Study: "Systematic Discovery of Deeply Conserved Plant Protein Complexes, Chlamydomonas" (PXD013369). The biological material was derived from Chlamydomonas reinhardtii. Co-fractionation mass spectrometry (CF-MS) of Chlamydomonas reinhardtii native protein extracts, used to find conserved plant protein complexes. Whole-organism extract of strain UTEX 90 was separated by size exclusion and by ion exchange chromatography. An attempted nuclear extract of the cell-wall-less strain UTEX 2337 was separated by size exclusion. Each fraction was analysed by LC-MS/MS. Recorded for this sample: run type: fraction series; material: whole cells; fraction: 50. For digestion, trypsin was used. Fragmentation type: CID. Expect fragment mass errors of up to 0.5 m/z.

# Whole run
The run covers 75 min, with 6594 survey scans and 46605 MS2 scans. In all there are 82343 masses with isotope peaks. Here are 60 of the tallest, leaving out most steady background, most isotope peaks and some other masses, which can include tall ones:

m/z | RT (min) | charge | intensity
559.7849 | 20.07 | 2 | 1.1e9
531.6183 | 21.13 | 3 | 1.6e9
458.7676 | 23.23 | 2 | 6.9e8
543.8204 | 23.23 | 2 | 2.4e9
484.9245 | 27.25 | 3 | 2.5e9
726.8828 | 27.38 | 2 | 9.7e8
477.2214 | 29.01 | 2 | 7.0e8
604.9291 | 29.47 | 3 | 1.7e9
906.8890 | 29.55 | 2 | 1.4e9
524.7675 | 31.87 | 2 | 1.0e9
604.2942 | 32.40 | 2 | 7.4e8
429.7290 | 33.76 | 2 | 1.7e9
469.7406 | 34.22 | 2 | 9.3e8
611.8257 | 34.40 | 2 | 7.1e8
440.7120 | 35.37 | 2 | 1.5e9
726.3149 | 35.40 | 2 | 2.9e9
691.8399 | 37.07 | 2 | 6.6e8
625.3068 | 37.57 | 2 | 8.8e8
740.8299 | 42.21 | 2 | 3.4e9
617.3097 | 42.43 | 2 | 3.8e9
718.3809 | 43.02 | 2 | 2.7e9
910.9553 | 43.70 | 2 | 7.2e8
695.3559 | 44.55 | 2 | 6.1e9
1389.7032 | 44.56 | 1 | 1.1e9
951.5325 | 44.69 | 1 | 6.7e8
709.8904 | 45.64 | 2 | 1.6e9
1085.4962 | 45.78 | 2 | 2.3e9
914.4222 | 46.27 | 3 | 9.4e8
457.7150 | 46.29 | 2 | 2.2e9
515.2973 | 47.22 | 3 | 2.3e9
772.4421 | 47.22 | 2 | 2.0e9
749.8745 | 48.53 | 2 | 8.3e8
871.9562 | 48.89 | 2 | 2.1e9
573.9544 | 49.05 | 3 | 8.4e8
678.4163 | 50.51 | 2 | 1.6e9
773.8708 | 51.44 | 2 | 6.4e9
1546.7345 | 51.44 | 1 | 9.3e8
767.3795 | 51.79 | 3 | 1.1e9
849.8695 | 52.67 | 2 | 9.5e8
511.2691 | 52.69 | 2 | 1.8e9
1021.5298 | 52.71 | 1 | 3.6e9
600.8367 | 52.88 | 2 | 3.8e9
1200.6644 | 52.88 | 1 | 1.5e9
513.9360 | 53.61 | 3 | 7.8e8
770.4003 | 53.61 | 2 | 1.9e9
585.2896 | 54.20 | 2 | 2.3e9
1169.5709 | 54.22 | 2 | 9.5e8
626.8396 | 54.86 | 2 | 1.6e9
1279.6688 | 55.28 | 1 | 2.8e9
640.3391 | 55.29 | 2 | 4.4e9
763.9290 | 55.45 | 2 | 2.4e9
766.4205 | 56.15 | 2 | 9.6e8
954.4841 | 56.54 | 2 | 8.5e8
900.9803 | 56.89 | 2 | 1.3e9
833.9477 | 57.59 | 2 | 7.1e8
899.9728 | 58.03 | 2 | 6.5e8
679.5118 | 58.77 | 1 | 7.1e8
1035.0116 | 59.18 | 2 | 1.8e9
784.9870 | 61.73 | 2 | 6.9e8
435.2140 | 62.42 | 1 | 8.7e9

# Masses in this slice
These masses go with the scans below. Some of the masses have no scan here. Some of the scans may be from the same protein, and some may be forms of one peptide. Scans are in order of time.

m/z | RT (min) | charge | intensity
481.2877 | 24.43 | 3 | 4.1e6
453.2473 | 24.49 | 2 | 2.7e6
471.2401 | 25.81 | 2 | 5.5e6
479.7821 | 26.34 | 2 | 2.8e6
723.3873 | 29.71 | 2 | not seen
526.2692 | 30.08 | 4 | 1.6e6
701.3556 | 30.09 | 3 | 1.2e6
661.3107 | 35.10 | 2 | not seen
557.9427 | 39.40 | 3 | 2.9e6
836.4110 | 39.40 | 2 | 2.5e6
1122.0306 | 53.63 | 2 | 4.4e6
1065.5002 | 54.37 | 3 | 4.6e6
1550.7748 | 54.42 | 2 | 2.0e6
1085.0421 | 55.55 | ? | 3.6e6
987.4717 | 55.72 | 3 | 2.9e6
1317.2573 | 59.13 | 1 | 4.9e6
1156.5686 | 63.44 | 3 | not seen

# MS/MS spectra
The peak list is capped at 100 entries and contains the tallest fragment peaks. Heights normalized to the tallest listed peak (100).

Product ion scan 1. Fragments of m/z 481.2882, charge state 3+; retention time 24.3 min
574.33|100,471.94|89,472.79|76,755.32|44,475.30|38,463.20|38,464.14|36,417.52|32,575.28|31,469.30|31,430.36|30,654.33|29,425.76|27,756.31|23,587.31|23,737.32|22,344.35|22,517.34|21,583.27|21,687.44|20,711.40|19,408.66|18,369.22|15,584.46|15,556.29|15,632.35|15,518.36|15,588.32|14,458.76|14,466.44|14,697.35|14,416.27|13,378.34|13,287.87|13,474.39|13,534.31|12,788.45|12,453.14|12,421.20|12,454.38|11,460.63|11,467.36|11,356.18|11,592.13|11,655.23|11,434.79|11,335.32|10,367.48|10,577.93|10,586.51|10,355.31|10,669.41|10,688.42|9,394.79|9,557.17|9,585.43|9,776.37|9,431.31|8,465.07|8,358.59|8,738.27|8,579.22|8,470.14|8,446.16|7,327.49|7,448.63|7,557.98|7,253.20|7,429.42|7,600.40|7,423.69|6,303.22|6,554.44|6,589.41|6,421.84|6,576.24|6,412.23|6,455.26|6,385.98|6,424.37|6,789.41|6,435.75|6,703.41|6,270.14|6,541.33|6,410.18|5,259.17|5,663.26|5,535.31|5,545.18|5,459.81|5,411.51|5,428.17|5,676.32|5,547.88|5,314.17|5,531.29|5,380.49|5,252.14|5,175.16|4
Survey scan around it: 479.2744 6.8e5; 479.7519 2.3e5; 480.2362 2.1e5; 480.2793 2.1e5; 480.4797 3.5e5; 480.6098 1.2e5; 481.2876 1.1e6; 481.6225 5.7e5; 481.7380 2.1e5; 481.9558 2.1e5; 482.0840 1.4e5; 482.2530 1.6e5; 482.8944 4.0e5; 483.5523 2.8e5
First choice: LRPTDATLGTLKR [99%]
Explained peaks:
y1 +R: 175.16
y2 +K: 303.22
y3 +L: 416.27
y4 +T: 517.34
y5 +G: 574.33
y6 +L: 687.44
y6^2+: 344.35
y7 +T: 788.45
y7^2+: 394.79
y8^2+ +A: 430.36
b2 +LR: 270.14
b5 +PTD: 583.27
b6 +A: 654.33
b7 +T: 755.32
b7^2+: 378.34
b8^2+ +L: 434.79
b9^2+ +G: 463.20
y5-H2O: 556.29
b2-H2O: 252.14
b7-H2O: 737.32
precursor-H2O^3+: 475.30
y5 iso1: 575.28
b6 iso1: 655.23
y6 iso1: 688.42
b7-H2O iso1: 738.27
b7 iso1: 756.31
y7 iso1: 789.41

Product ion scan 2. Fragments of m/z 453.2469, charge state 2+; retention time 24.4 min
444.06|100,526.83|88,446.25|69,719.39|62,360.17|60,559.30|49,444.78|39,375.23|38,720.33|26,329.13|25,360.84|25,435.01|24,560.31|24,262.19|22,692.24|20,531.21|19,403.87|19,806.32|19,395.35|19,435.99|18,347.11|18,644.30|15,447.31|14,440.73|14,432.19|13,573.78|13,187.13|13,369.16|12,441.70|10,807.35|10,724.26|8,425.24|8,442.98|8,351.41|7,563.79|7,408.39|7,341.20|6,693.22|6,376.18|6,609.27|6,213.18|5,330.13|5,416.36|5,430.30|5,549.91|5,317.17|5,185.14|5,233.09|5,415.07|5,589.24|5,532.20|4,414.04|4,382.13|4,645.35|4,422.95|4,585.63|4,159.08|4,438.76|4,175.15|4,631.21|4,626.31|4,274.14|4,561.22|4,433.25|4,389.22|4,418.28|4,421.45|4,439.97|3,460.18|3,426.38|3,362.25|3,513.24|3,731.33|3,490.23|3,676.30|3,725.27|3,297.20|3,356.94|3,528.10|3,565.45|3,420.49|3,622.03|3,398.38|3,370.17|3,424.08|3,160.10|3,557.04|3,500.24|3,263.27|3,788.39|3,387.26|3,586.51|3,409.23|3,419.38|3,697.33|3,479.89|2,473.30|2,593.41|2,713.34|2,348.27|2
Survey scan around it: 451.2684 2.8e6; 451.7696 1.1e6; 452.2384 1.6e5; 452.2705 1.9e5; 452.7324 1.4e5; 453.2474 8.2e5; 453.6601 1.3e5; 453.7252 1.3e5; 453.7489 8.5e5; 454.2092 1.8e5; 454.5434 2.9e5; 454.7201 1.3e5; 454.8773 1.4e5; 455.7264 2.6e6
First choice: VSC(cam)LALSR [99%]
Explained peaks:
y1 +R: 175.15
y2 +S: 262.19
y3 +L: 375.23
y4 +A: 446.25
y5 +L: 559.30
y6 +C(cam): 719.39
y6^2+: 360.17
y7 +S: 806.32
y7^2+: 403.87
b2 +VS: 187.13
b3 +C(cam): 347.11
b4 +L: 460.18
b5 +A: 531.21
b6 +L: 644.30
b7 +S: 731.33
y7-H2O: 788.39
b3-H2O: 329.13
b5-H2O: 513.24
b6-H2O: 626.31
b7-H2O: 713.34
a2: 159.08
a4: 432.19
precursor-H2O^2+: 444.06
y3 iso1: 376.18
y4 iso1: 447.31
b5 iso1: 532.20
y5 iso1: 560.31
b6 iso1: 645.35
y6 iso1: 720.33
y7 iso1: 807.35

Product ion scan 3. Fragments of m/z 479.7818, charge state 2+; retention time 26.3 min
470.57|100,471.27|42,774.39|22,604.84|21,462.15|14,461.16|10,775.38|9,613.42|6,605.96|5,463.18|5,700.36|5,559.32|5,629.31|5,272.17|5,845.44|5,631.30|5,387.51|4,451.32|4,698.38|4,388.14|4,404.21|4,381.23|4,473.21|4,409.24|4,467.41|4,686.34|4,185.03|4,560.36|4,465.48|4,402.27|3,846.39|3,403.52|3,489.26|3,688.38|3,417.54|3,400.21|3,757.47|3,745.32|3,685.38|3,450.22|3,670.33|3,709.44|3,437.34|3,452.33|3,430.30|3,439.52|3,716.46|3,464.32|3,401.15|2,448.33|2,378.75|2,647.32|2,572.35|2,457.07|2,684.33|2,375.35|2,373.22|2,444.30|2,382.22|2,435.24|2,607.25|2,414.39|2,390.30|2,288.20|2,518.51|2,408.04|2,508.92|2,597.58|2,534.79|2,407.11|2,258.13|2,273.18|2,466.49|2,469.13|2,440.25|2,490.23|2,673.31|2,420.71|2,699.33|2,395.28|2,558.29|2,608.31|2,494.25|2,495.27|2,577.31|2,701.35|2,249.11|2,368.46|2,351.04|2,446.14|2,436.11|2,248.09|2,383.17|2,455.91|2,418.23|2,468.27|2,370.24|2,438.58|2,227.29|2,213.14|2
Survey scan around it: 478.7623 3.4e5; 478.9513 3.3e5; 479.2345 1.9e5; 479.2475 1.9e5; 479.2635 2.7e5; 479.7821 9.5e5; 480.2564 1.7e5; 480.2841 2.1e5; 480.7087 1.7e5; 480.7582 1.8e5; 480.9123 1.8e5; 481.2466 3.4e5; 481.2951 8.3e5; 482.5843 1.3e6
First choice: IATNEGLLK [85%]; or anything else [15%]
Explained peaks:
y3 +LLK: 373.22
y4 +G: 430.30
y5 +E: 559.32
y7 +TN: 774.39
y8 +A: 845.44
b2 +IA: 185.03
b4 +TN: 400.21
a3: 258.13
precursor-H2O^2+: 470.57
y7 iso1: 775.38

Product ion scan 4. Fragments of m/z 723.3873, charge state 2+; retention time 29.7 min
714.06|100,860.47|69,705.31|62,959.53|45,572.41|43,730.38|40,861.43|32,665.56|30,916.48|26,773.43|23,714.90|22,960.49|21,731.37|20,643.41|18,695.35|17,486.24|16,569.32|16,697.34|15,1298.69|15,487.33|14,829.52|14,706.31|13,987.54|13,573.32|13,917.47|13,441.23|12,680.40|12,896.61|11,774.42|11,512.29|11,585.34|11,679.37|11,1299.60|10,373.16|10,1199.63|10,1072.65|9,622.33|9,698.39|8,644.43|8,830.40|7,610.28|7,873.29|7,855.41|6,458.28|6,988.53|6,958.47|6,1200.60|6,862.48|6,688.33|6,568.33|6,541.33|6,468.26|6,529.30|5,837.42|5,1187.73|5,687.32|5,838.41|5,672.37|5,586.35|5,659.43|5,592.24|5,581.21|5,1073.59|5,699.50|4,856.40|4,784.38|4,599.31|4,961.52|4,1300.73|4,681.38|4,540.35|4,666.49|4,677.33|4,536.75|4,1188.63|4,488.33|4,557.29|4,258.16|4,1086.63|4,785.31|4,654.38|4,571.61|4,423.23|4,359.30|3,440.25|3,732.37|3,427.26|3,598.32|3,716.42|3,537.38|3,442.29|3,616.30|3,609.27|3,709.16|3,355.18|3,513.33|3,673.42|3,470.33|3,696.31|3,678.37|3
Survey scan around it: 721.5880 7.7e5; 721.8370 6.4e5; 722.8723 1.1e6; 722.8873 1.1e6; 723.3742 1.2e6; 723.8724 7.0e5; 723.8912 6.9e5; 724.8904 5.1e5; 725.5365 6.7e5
First choice: DGEALVSGGGDKLVK as its M+1 isotope [99%]
Explained peaks:
y3 +LVK: 359.30
y4 +K: 487.33
y6 +GD: 659.43
y7 +G: 716.42
y8 +G: 773.43
y9 +S: 860.47
y10 +V: 959.53
y11 +L: 1072.65
y12^2+ +A: 572.41
y14^2+ +GE: 665.56
b4: 373.16
b5 +L: 486.24
b7 +VS: 672.37
b11: 958.47
b12 +K: 1086.63
b13 +L: 1199.63
b14 +V: 1298.69
y4-NH3: 470.33
b4-H2O: 355.18
b5-H2O: 468.26
b7-H2O: 654.38
a5: 458.28
a6: 557.29
b6 or y5-NH3: 585.34
precursor-H2O^2+: 714.06
y4 iso1: 488.33
y8 iso1: 774.42
y9 iso1: 861.43
y10 iso1: 960.49
y11 iso1: 1073.59
b13 iso1: 1200.60
b14 iso1: 1299.60

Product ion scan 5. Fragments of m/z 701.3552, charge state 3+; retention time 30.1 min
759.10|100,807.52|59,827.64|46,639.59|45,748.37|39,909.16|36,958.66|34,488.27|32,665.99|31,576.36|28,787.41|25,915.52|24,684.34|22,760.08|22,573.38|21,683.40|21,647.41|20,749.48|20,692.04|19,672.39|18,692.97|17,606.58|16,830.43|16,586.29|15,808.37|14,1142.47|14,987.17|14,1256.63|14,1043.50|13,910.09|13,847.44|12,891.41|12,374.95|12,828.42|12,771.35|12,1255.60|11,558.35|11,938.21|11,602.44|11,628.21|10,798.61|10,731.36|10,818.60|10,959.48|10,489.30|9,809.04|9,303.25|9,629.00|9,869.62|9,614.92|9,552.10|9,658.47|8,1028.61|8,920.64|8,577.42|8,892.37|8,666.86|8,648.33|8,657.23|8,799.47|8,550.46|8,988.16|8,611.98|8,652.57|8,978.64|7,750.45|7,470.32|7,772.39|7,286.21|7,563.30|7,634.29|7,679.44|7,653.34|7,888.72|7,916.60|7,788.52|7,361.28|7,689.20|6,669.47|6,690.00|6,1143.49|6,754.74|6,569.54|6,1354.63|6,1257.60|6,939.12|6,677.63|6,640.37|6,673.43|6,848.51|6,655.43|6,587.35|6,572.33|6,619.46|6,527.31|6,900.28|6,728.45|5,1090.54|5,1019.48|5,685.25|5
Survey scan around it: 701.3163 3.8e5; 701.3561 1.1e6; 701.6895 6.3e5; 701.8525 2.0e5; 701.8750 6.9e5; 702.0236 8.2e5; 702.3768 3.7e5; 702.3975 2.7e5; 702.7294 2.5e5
First choice: SVVYHPDESQLVTAGTDRK [99%]
Explained peaks:
y2 +RK: 303.25
y5 +GTD: 576.36
y6 +A: 647.41
y7 +T: 748.37
y7^2+: 374.95
y8 +V: 847.44
y14^2+: 759.10
y15^2+ +H: 827.64
y15^3+: 552.10
y16^2+ +Y: 909.16
y16^3+: 606.58
y17^2+ +V: 958.66
y17^3+: 639.59
y18^3+ +V: 672.39
b5: 586.29
b6 +P: 683.40
b10: 1142.47
b11 +L: 1255.60
b11^2+: 628.21
b12 +V: 1354.63
b13^2+ +T: 728.45
b18^2+: 978.64
y7-NH3: 731.36
y8-NH3: 830.43
y15-H2O^2+: 818.60
a6: 655.43
y5-H2O or a5: 558.35
y5 iso1: 577.42
b5 iso1: 587.35
y6 iso1: 648.33
y7 iso1: 749.48
y8 iso1: 848.51
b10 iso1: 1143.49

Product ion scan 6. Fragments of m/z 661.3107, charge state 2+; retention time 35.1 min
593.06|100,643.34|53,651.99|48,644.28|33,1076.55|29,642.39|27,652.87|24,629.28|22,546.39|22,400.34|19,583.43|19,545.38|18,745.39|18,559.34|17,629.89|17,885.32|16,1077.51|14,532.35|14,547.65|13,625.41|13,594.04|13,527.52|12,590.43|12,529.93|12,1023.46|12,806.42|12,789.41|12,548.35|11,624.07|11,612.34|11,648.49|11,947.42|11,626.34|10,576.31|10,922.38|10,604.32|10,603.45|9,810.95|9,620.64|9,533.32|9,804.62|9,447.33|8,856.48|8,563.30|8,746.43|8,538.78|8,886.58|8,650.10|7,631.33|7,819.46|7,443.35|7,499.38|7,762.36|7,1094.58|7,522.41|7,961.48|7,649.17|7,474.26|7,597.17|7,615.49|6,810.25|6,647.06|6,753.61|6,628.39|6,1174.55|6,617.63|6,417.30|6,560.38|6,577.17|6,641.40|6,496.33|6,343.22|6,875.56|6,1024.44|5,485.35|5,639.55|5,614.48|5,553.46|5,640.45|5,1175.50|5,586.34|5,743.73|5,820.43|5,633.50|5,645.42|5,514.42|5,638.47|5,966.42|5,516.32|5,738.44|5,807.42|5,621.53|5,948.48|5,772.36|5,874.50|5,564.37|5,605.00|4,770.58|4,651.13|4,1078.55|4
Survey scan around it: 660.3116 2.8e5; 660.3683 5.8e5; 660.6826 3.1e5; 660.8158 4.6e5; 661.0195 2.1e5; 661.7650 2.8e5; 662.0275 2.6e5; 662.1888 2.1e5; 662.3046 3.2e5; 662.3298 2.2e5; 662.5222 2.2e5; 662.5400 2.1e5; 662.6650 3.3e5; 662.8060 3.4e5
First choice: GVAAGC(cam)FC(cam)VGPAR [99%]
Explained peaks:
y3 +PAR: 343.22
y4 +G: 400.34
y5 +V: 499.38
y7 +FC(cam): 806.42
y8 +C(cam): 966.42
y9 +G: 1023.46
y10 +A: 1094.58
y11^2+ +A: 583.43
b6: 516.32
b9 +FC(cam)V: 922.38
b11 +GP: 1076.55
y6-NH3: 642.39
y7-NH3: 789.41
b10-H2O: 961.48
precursor-H2O^2+: 651.99
y7 iso1: 807.42
y9 iso1: 1024.44
b11 iso1: 1077.51

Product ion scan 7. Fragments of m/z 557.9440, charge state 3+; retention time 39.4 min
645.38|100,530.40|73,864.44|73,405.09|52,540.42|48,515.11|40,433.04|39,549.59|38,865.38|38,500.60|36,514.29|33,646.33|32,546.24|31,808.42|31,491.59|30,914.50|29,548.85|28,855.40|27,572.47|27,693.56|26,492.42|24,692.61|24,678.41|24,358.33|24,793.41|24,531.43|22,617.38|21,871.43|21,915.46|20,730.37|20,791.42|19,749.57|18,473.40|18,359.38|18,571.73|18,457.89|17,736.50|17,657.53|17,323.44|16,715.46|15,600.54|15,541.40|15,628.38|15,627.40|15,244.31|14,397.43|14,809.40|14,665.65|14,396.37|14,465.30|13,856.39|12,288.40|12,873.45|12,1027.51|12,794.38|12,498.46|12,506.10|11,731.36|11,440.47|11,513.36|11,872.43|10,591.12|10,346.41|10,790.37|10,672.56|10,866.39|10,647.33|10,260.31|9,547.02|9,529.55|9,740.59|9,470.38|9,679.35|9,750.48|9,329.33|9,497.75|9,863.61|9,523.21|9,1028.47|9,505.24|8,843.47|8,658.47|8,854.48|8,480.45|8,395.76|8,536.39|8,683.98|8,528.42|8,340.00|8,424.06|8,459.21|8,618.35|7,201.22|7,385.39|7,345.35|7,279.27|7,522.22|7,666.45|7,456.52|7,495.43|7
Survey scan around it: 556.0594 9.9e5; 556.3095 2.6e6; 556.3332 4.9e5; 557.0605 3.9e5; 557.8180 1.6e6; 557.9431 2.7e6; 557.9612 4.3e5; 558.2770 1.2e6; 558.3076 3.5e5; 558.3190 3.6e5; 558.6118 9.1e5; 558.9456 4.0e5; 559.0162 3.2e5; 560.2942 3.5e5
First choice: KVTYWDAYDGNAIR [99%]
Explained peaks:
y2 +IR: 288.40
y4 +NA: 473.40
y5 +G: 530.40
y6 +D: 645.38
y7 +Y: 808.42
y7^2+: 405.09
y8^2+ +A: 440.47
y9^2+ +D: 497.75
y11^2+ +YW: 672.56
b3 +KVT: 329.33
b5 +YW: 678.41
b5^2+: 340.00
b6 +D: 793.41
b6^2+: 397.43
b7 +A: 864.44
b7^2+: 433.04
b8 +Y: 1027.51
b8^2+: 514.29
b9^2+ +D: 571.73
b10^2+ +G: 600.54
b11^2+ +N: 657.53
b13^2+ +AI: 749.57
y5-NH3: 513.36
y6-H2O: 627.40
y6-NH3: 628.38
y7-H2O^2+: 395.76
b12-H2O^2+: 683.98
y5 iso1: 531.43
y6 iso1: 646.33
b5 iso1: 679.35
b6 iso1: 794.38
y7 iso1: 809.40
b7 iso1: 865.38
b8 iso1: 1028.47

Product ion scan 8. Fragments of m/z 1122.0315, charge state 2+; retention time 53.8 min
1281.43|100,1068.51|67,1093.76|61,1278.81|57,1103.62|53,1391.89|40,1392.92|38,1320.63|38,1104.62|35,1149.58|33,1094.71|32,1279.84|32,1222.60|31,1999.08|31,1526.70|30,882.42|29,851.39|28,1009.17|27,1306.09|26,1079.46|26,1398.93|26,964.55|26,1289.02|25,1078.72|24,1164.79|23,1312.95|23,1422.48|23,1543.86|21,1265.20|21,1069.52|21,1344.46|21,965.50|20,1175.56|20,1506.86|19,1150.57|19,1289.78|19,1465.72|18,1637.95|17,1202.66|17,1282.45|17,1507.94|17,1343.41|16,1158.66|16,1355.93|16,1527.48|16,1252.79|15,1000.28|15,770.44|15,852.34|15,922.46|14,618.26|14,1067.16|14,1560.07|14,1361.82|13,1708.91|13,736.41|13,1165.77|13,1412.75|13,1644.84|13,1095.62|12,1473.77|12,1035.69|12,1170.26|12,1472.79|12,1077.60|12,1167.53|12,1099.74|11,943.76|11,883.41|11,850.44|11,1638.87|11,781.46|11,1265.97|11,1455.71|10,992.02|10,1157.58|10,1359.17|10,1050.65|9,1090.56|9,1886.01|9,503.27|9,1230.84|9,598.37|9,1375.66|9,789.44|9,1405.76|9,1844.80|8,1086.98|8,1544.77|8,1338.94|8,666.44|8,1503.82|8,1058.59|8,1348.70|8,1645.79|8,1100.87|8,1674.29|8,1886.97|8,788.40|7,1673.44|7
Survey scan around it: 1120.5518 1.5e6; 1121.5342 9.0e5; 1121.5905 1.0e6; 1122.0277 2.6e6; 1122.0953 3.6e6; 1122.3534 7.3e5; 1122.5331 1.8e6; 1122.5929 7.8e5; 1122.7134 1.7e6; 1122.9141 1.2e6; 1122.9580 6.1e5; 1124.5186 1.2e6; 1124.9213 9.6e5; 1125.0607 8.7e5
First choice: LITAGNFNMNVWTYDAGNNK [99%]
Explained peaks:
y5: 503.27
y6 +D: 618.26
y7 +Y: 781.46
y8 +T: 882.42
y9 +W: 1068.51
y10 +V: 1167.53
y11 +N: 1281.43
y12 +M: 1412.75
y13 +N: 1526.70
y16 +GNF: 1844.80
y18^2+ +TA: 1009.17
b11: 1175.56
b12 +W: 1361.82
b10-H2O: 1058.59
b11-H2O: 1157.58
b11-NH3: 1158.66
y8 iso1: 883.41
y9 iso1: 1069.52
y11 iso1: 1282.45

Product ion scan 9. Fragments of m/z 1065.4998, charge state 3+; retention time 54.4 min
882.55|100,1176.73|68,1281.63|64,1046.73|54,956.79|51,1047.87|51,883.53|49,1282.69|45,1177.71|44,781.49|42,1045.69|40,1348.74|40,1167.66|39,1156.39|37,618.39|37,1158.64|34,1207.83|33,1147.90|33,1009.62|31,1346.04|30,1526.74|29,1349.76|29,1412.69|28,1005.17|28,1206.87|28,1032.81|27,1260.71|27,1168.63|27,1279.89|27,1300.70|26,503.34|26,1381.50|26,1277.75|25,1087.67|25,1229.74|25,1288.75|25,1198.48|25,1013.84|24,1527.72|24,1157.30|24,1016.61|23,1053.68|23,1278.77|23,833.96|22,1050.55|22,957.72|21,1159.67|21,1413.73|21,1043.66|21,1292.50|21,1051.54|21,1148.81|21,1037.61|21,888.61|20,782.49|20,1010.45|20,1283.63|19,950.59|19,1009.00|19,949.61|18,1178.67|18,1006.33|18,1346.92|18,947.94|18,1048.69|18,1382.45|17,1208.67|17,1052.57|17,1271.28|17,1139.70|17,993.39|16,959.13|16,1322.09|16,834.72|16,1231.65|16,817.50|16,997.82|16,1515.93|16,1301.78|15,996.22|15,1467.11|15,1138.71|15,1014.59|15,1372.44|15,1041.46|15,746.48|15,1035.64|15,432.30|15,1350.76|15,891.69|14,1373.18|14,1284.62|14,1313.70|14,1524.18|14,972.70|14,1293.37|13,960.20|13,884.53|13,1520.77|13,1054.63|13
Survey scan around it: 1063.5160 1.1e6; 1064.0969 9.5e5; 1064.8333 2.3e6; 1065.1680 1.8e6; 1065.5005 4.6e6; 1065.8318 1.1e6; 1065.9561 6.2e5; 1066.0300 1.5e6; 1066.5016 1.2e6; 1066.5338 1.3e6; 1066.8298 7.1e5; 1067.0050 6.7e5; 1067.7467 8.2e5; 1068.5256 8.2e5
First choice: FFNNSPDKLITAGN(deam)FNMNVWTYDAGNNK as its M+1 isotope [30%]; or FFNNSPDKLITAGNFN(deam)MNVWTYDAGNNK as its M+1 isotope [30%]; or FFNNSPDKLITAGNFNMN(deam)VWTYDAGNNK as its M+1 isotope [15%]; or FFN(deam)NSPDKLITAGNFNMNVWTYDAGNNK as its M+1 isotope [5%]; or anything else [20%]
Explained peaks for the first candidate:
y4: 432.30
y5 +A: 503.34
y6 +D: 618.39
y7 +Y: 781.49
y8 +T: 882.55
y10 +VW: 1167.66
y11 +N: 1281.63
y12 +M: 1412.69
y13 +N: 1526.74
y17^2+: 959.13
y18^2+ +T: 1009.62
b10: 1176.73
b11 +T: 1277.75
b12 +A: 1348.74
b14 +GN(deam): 1520.77
b16^2+ +FN: 891.69
b22^2+: 1288.75
y9-H2O: 1050.55
b10-H2O: 1158.64
b11-NH3: 1260.71
a9: 1035.64
y7 iso1: 782.49
y8 iso1: 883.53
y10 iso1: 1168.63
b10 iso1: 1177.71
b11 iso1: 1278.77
y11 iso1: 1282.69
b12 iso1: 1349.76
y12 iso1: 1413.73
y13 iso1: 1527.72

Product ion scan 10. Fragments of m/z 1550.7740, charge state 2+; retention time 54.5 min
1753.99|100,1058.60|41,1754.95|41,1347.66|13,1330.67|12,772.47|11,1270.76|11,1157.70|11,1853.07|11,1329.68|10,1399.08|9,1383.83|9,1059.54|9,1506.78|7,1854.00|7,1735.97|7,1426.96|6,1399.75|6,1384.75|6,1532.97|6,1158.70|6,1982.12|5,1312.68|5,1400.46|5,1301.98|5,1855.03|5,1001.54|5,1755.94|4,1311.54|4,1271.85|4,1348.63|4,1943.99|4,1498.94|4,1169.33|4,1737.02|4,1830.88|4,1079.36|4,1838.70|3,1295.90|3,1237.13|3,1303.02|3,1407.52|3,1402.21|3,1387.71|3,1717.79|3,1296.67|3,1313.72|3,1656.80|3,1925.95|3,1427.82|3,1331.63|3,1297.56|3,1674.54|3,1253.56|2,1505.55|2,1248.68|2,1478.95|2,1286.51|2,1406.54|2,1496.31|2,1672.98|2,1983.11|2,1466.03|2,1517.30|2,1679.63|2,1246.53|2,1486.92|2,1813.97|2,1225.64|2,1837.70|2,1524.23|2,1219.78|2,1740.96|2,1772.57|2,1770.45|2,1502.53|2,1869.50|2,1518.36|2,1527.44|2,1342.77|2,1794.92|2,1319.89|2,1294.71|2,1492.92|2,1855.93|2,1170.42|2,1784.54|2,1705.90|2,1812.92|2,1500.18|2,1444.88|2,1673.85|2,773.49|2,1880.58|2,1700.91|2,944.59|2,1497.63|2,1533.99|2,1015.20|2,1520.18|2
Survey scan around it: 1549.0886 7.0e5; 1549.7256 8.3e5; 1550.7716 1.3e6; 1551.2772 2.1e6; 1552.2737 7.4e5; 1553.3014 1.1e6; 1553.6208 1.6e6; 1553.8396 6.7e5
First choice: GNVQMGVTATC(cam)EVPTGDILVGGGDGSLQVLR [90%]
Explained peaks:
y7: 772.47
y9 +GD: 944.59
y10 +G: 1001.54
y11 +G: 1058.60
y12 +V: 1157.70
y13 +L: 1270.76
y14 +I: 1383.83
y15 +D: 1498.94
y18 +PTG: 1753.99
y19 +V: 1853.07
y20 +E: 1982.12
b12: 1248.68
b13 +V: 1347.66
b17: 1717.79
b18 +I: 1830.88
b19 +L: 1943.99
y18-H2O: 1735.97
b13-H2O: 1329.68
b13-NH3: 1330.67
b18-H2O: 1812.92
b19-H2O: 1925.95
y7 iso1: 773.49
y11 iso1: 1059.54
y12 iso1: 1158.70
y13 iso1: 1271.85
b13-NH3 iso1: 1331.63
b13 iso1: 1348.63
y14 iso1: 1384.75
y18 iso1: 1754.95
y19 iso1: 1854.00
y20 iso1: 1983.11

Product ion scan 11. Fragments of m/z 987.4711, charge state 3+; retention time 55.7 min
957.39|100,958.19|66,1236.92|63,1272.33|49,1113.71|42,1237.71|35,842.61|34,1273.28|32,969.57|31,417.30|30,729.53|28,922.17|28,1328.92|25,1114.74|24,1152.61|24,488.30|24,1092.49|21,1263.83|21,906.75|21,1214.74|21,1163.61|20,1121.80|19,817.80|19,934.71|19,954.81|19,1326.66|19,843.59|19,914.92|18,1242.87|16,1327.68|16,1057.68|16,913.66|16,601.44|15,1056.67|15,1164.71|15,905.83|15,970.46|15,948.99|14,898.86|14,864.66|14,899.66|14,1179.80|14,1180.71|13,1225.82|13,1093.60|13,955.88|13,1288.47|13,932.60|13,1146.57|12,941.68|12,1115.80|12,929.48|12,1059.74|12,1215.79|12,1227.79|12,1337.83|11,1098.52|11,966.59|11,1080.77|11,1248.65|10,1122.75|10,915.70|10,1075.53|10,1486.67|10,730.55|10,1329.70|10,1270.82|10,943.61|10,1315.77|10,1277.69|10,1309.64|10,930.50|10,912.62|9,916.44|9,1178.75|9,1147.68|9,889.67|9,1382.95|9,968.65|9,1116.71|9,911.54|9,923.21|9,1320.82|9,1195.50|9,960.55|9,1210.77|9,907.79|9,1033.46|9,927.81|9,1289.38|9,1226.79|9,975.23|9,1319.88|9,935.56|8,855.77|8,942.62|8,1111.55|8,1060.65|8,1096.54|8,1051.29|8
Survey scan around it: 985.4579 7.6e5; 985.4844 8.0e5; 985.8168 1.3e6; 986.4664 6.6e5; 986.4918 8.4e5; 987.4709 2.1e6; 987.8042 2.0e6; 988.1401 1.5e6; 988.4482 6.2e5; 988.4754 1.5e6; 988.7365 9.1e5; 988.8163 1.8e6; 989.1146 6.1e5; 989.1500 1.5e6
First choice: SVVVDANDEYAYC(cam)GTTTGDVLQIALER as its M+1 isotope [95%]; or SVVVDAN(deam)DEYAYC(cam)GTTTGDVLQIALER [5%]
Explained peaks for the first candidate:
y3 +LER: 417.30
y4 +A: 488.30
y5 +I: 601.44
y6 +Q: 729.53
y7 +L: 842.61
y8 +V: 941.68
y9 +D: 1056.67
y10 +G: 1113.71
y11 +T: 1214.74
y12 +T: 1315.77
y17^2+: 934.71
y19^2+ +EY: 1080.77
y24^2+: 1337.83
b9: 929.48
b10 +Y: 1092.49
b11 +A: 1163.61
b12 +Y: 1326.66
b13 +C(cam): 1486.67
b20^2+: 1059.74
b23^2+ +LQI: 1236.92
b24^2+ +A: 1272.33
b10-NH3: 1075.53
b11-NH3: 1146.57
b12-NH3: 1309.64
b25^2+ or y24-H2O^2+: 1328.92
y6 iso1: 730.55
y7 iso1: 843.59
y8 iso1: 942.62
b10 iso1: 1093.60
y10 iso1: 1114.74
b11-NH3 iso1: 1147.68
b11 iso1: 1164.71
y11 iso1: 1215.79
b12 iso1: 1327.68

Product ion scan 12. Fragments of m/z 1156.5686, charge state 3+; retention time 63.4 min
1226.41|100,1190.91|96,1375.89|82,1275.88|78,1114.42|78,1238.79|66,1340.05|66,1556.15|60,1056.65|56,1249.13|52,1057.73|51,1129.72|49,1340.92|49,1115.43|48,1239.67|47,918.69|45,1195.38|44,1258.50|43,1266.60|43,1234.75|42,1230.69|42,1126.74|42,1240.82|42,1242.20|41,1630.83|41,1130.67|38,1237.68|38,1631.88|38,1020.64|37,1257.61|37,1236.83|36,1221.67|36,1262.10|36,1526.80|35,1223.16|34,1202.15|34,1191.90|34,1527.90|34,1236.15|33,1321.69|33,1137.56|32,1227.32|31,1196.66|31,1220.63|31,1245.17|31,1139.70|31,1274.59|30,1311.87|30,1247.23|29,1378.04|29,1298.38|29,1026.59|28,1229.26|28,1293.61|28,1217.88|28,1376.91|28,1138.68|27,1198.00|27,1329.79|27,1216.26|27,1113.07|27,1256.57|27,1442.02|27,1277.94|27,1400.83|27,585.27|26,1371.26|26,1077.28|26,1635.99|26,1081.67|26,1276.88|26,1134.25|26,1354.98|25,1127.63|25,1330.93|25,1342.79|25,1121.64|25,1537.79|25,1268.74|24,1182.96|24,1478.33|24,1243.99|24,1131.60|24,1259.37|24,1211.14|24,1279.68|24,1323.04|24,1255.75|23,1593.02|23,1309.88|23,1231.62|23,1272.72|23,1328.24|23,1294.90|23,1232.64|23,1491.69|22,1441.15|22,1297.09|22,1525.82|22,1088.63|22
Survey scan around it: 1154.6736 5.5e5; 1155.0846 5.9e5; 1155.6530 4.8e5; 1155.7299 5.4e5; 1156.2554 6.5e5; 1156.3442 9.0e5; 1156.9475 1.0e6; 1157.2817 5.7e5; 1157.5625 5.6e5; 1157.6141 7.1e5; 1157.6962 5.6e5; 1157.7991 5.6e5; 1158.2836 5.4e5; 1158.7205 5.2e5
First choice: FGIQQALDQGADGVMVPLVNSVAEAAEAVSYC(cam)R as its M+2 isotope [75%]; or anything else [25%]
Explained peaks:
y4: 585.27
y9: 1026.59
y11 +AE: 1226.41
y14 +NSV: 1526.80
y17^2+ +PLV: 918.69
y25^2+: 1297.09
y26^2+ +D: 1354.98
b11: 1129.72
b14 +DGV: 1400.83
b16 +MV: 1630.83
b24^2+: 1220.63
b29^2+: 1441.15
b25-H2O^2+: 1247.23
b11 iso1: 1130.67
y11 iso1: 1227.32
y14 iso1: 1527.90
b16 iso1: 1631.88

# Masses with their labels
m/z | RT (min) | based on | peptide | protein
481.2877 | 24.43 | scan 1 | LRPTDATLGTLKR | CFAP52
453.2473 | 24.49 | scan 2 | VSC(cam)LALSR | CFAP52
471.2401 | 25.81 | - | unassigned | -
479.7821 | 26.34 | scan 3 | IATNEGLLK | -
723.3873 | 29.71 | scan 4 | DGEALVSGGGDKLVK as its M+1 isotope | CFAP52
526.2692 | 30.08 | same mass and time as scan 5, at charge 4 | SVVYHPDESQLVTAGTDRK | CFAP52
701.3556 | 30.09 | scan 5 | SVVYHPDESQLVTAGTDRK | CFAP52
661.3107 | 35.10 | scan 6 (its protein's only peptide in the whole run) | GVAAGC(cam)FC(cam)VGPAR | HpcH/HpaI aldolase/citrate lyase domain-containing protein (A0A2K3E5S0) (rests on one peptide)
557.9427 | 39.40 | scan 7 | KVTYWDAYDGNAIR | CFAP52
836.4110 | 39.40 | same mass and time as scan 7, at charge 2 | KVTYWDAYDGNAIR | CFAP52
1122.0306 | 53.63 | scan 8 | LITAGNFNMNVWTYDAGNNK | CFAP52
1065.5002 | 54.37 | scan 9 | FFNNSPDKLITAGN(deam)FNMNVWTYDAGNNK as its M+1 isotope (only a guess) | CFAP52, if the peptide is right
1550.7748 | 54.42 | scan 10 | GNVQMGVTATC(cam)EVPTGDILVGGGDGSLQVLR | a variant or close relative of CFAP52
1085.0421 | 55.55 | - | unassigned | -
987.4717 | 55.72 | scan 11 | SVVVDANDEYAYC(cam)GTTTGDVLQIALER as its M+1 isotope | CFAP52
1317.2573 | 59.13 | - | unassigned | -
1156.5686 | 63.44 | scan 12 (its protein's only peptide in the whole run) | FGIQQALDQGADGVMVPLVNSVAEAAEAVSYC(cam)R as its M+2 isotope (uncertain) | HpcH/HpaI aldolase/citrate lyase domain-containing protein (A0A2K3E5S0), if the peptide is right (rests on one peptide)

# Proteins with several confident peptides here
- Scans 1, 2, 4, 5, 7, 8, 10 and 11: 8 peptides of Cilia- and flagella-associated protein 52 (CFAP52, A8ILK1) or of its close relatives. Scan 9 may belong here too.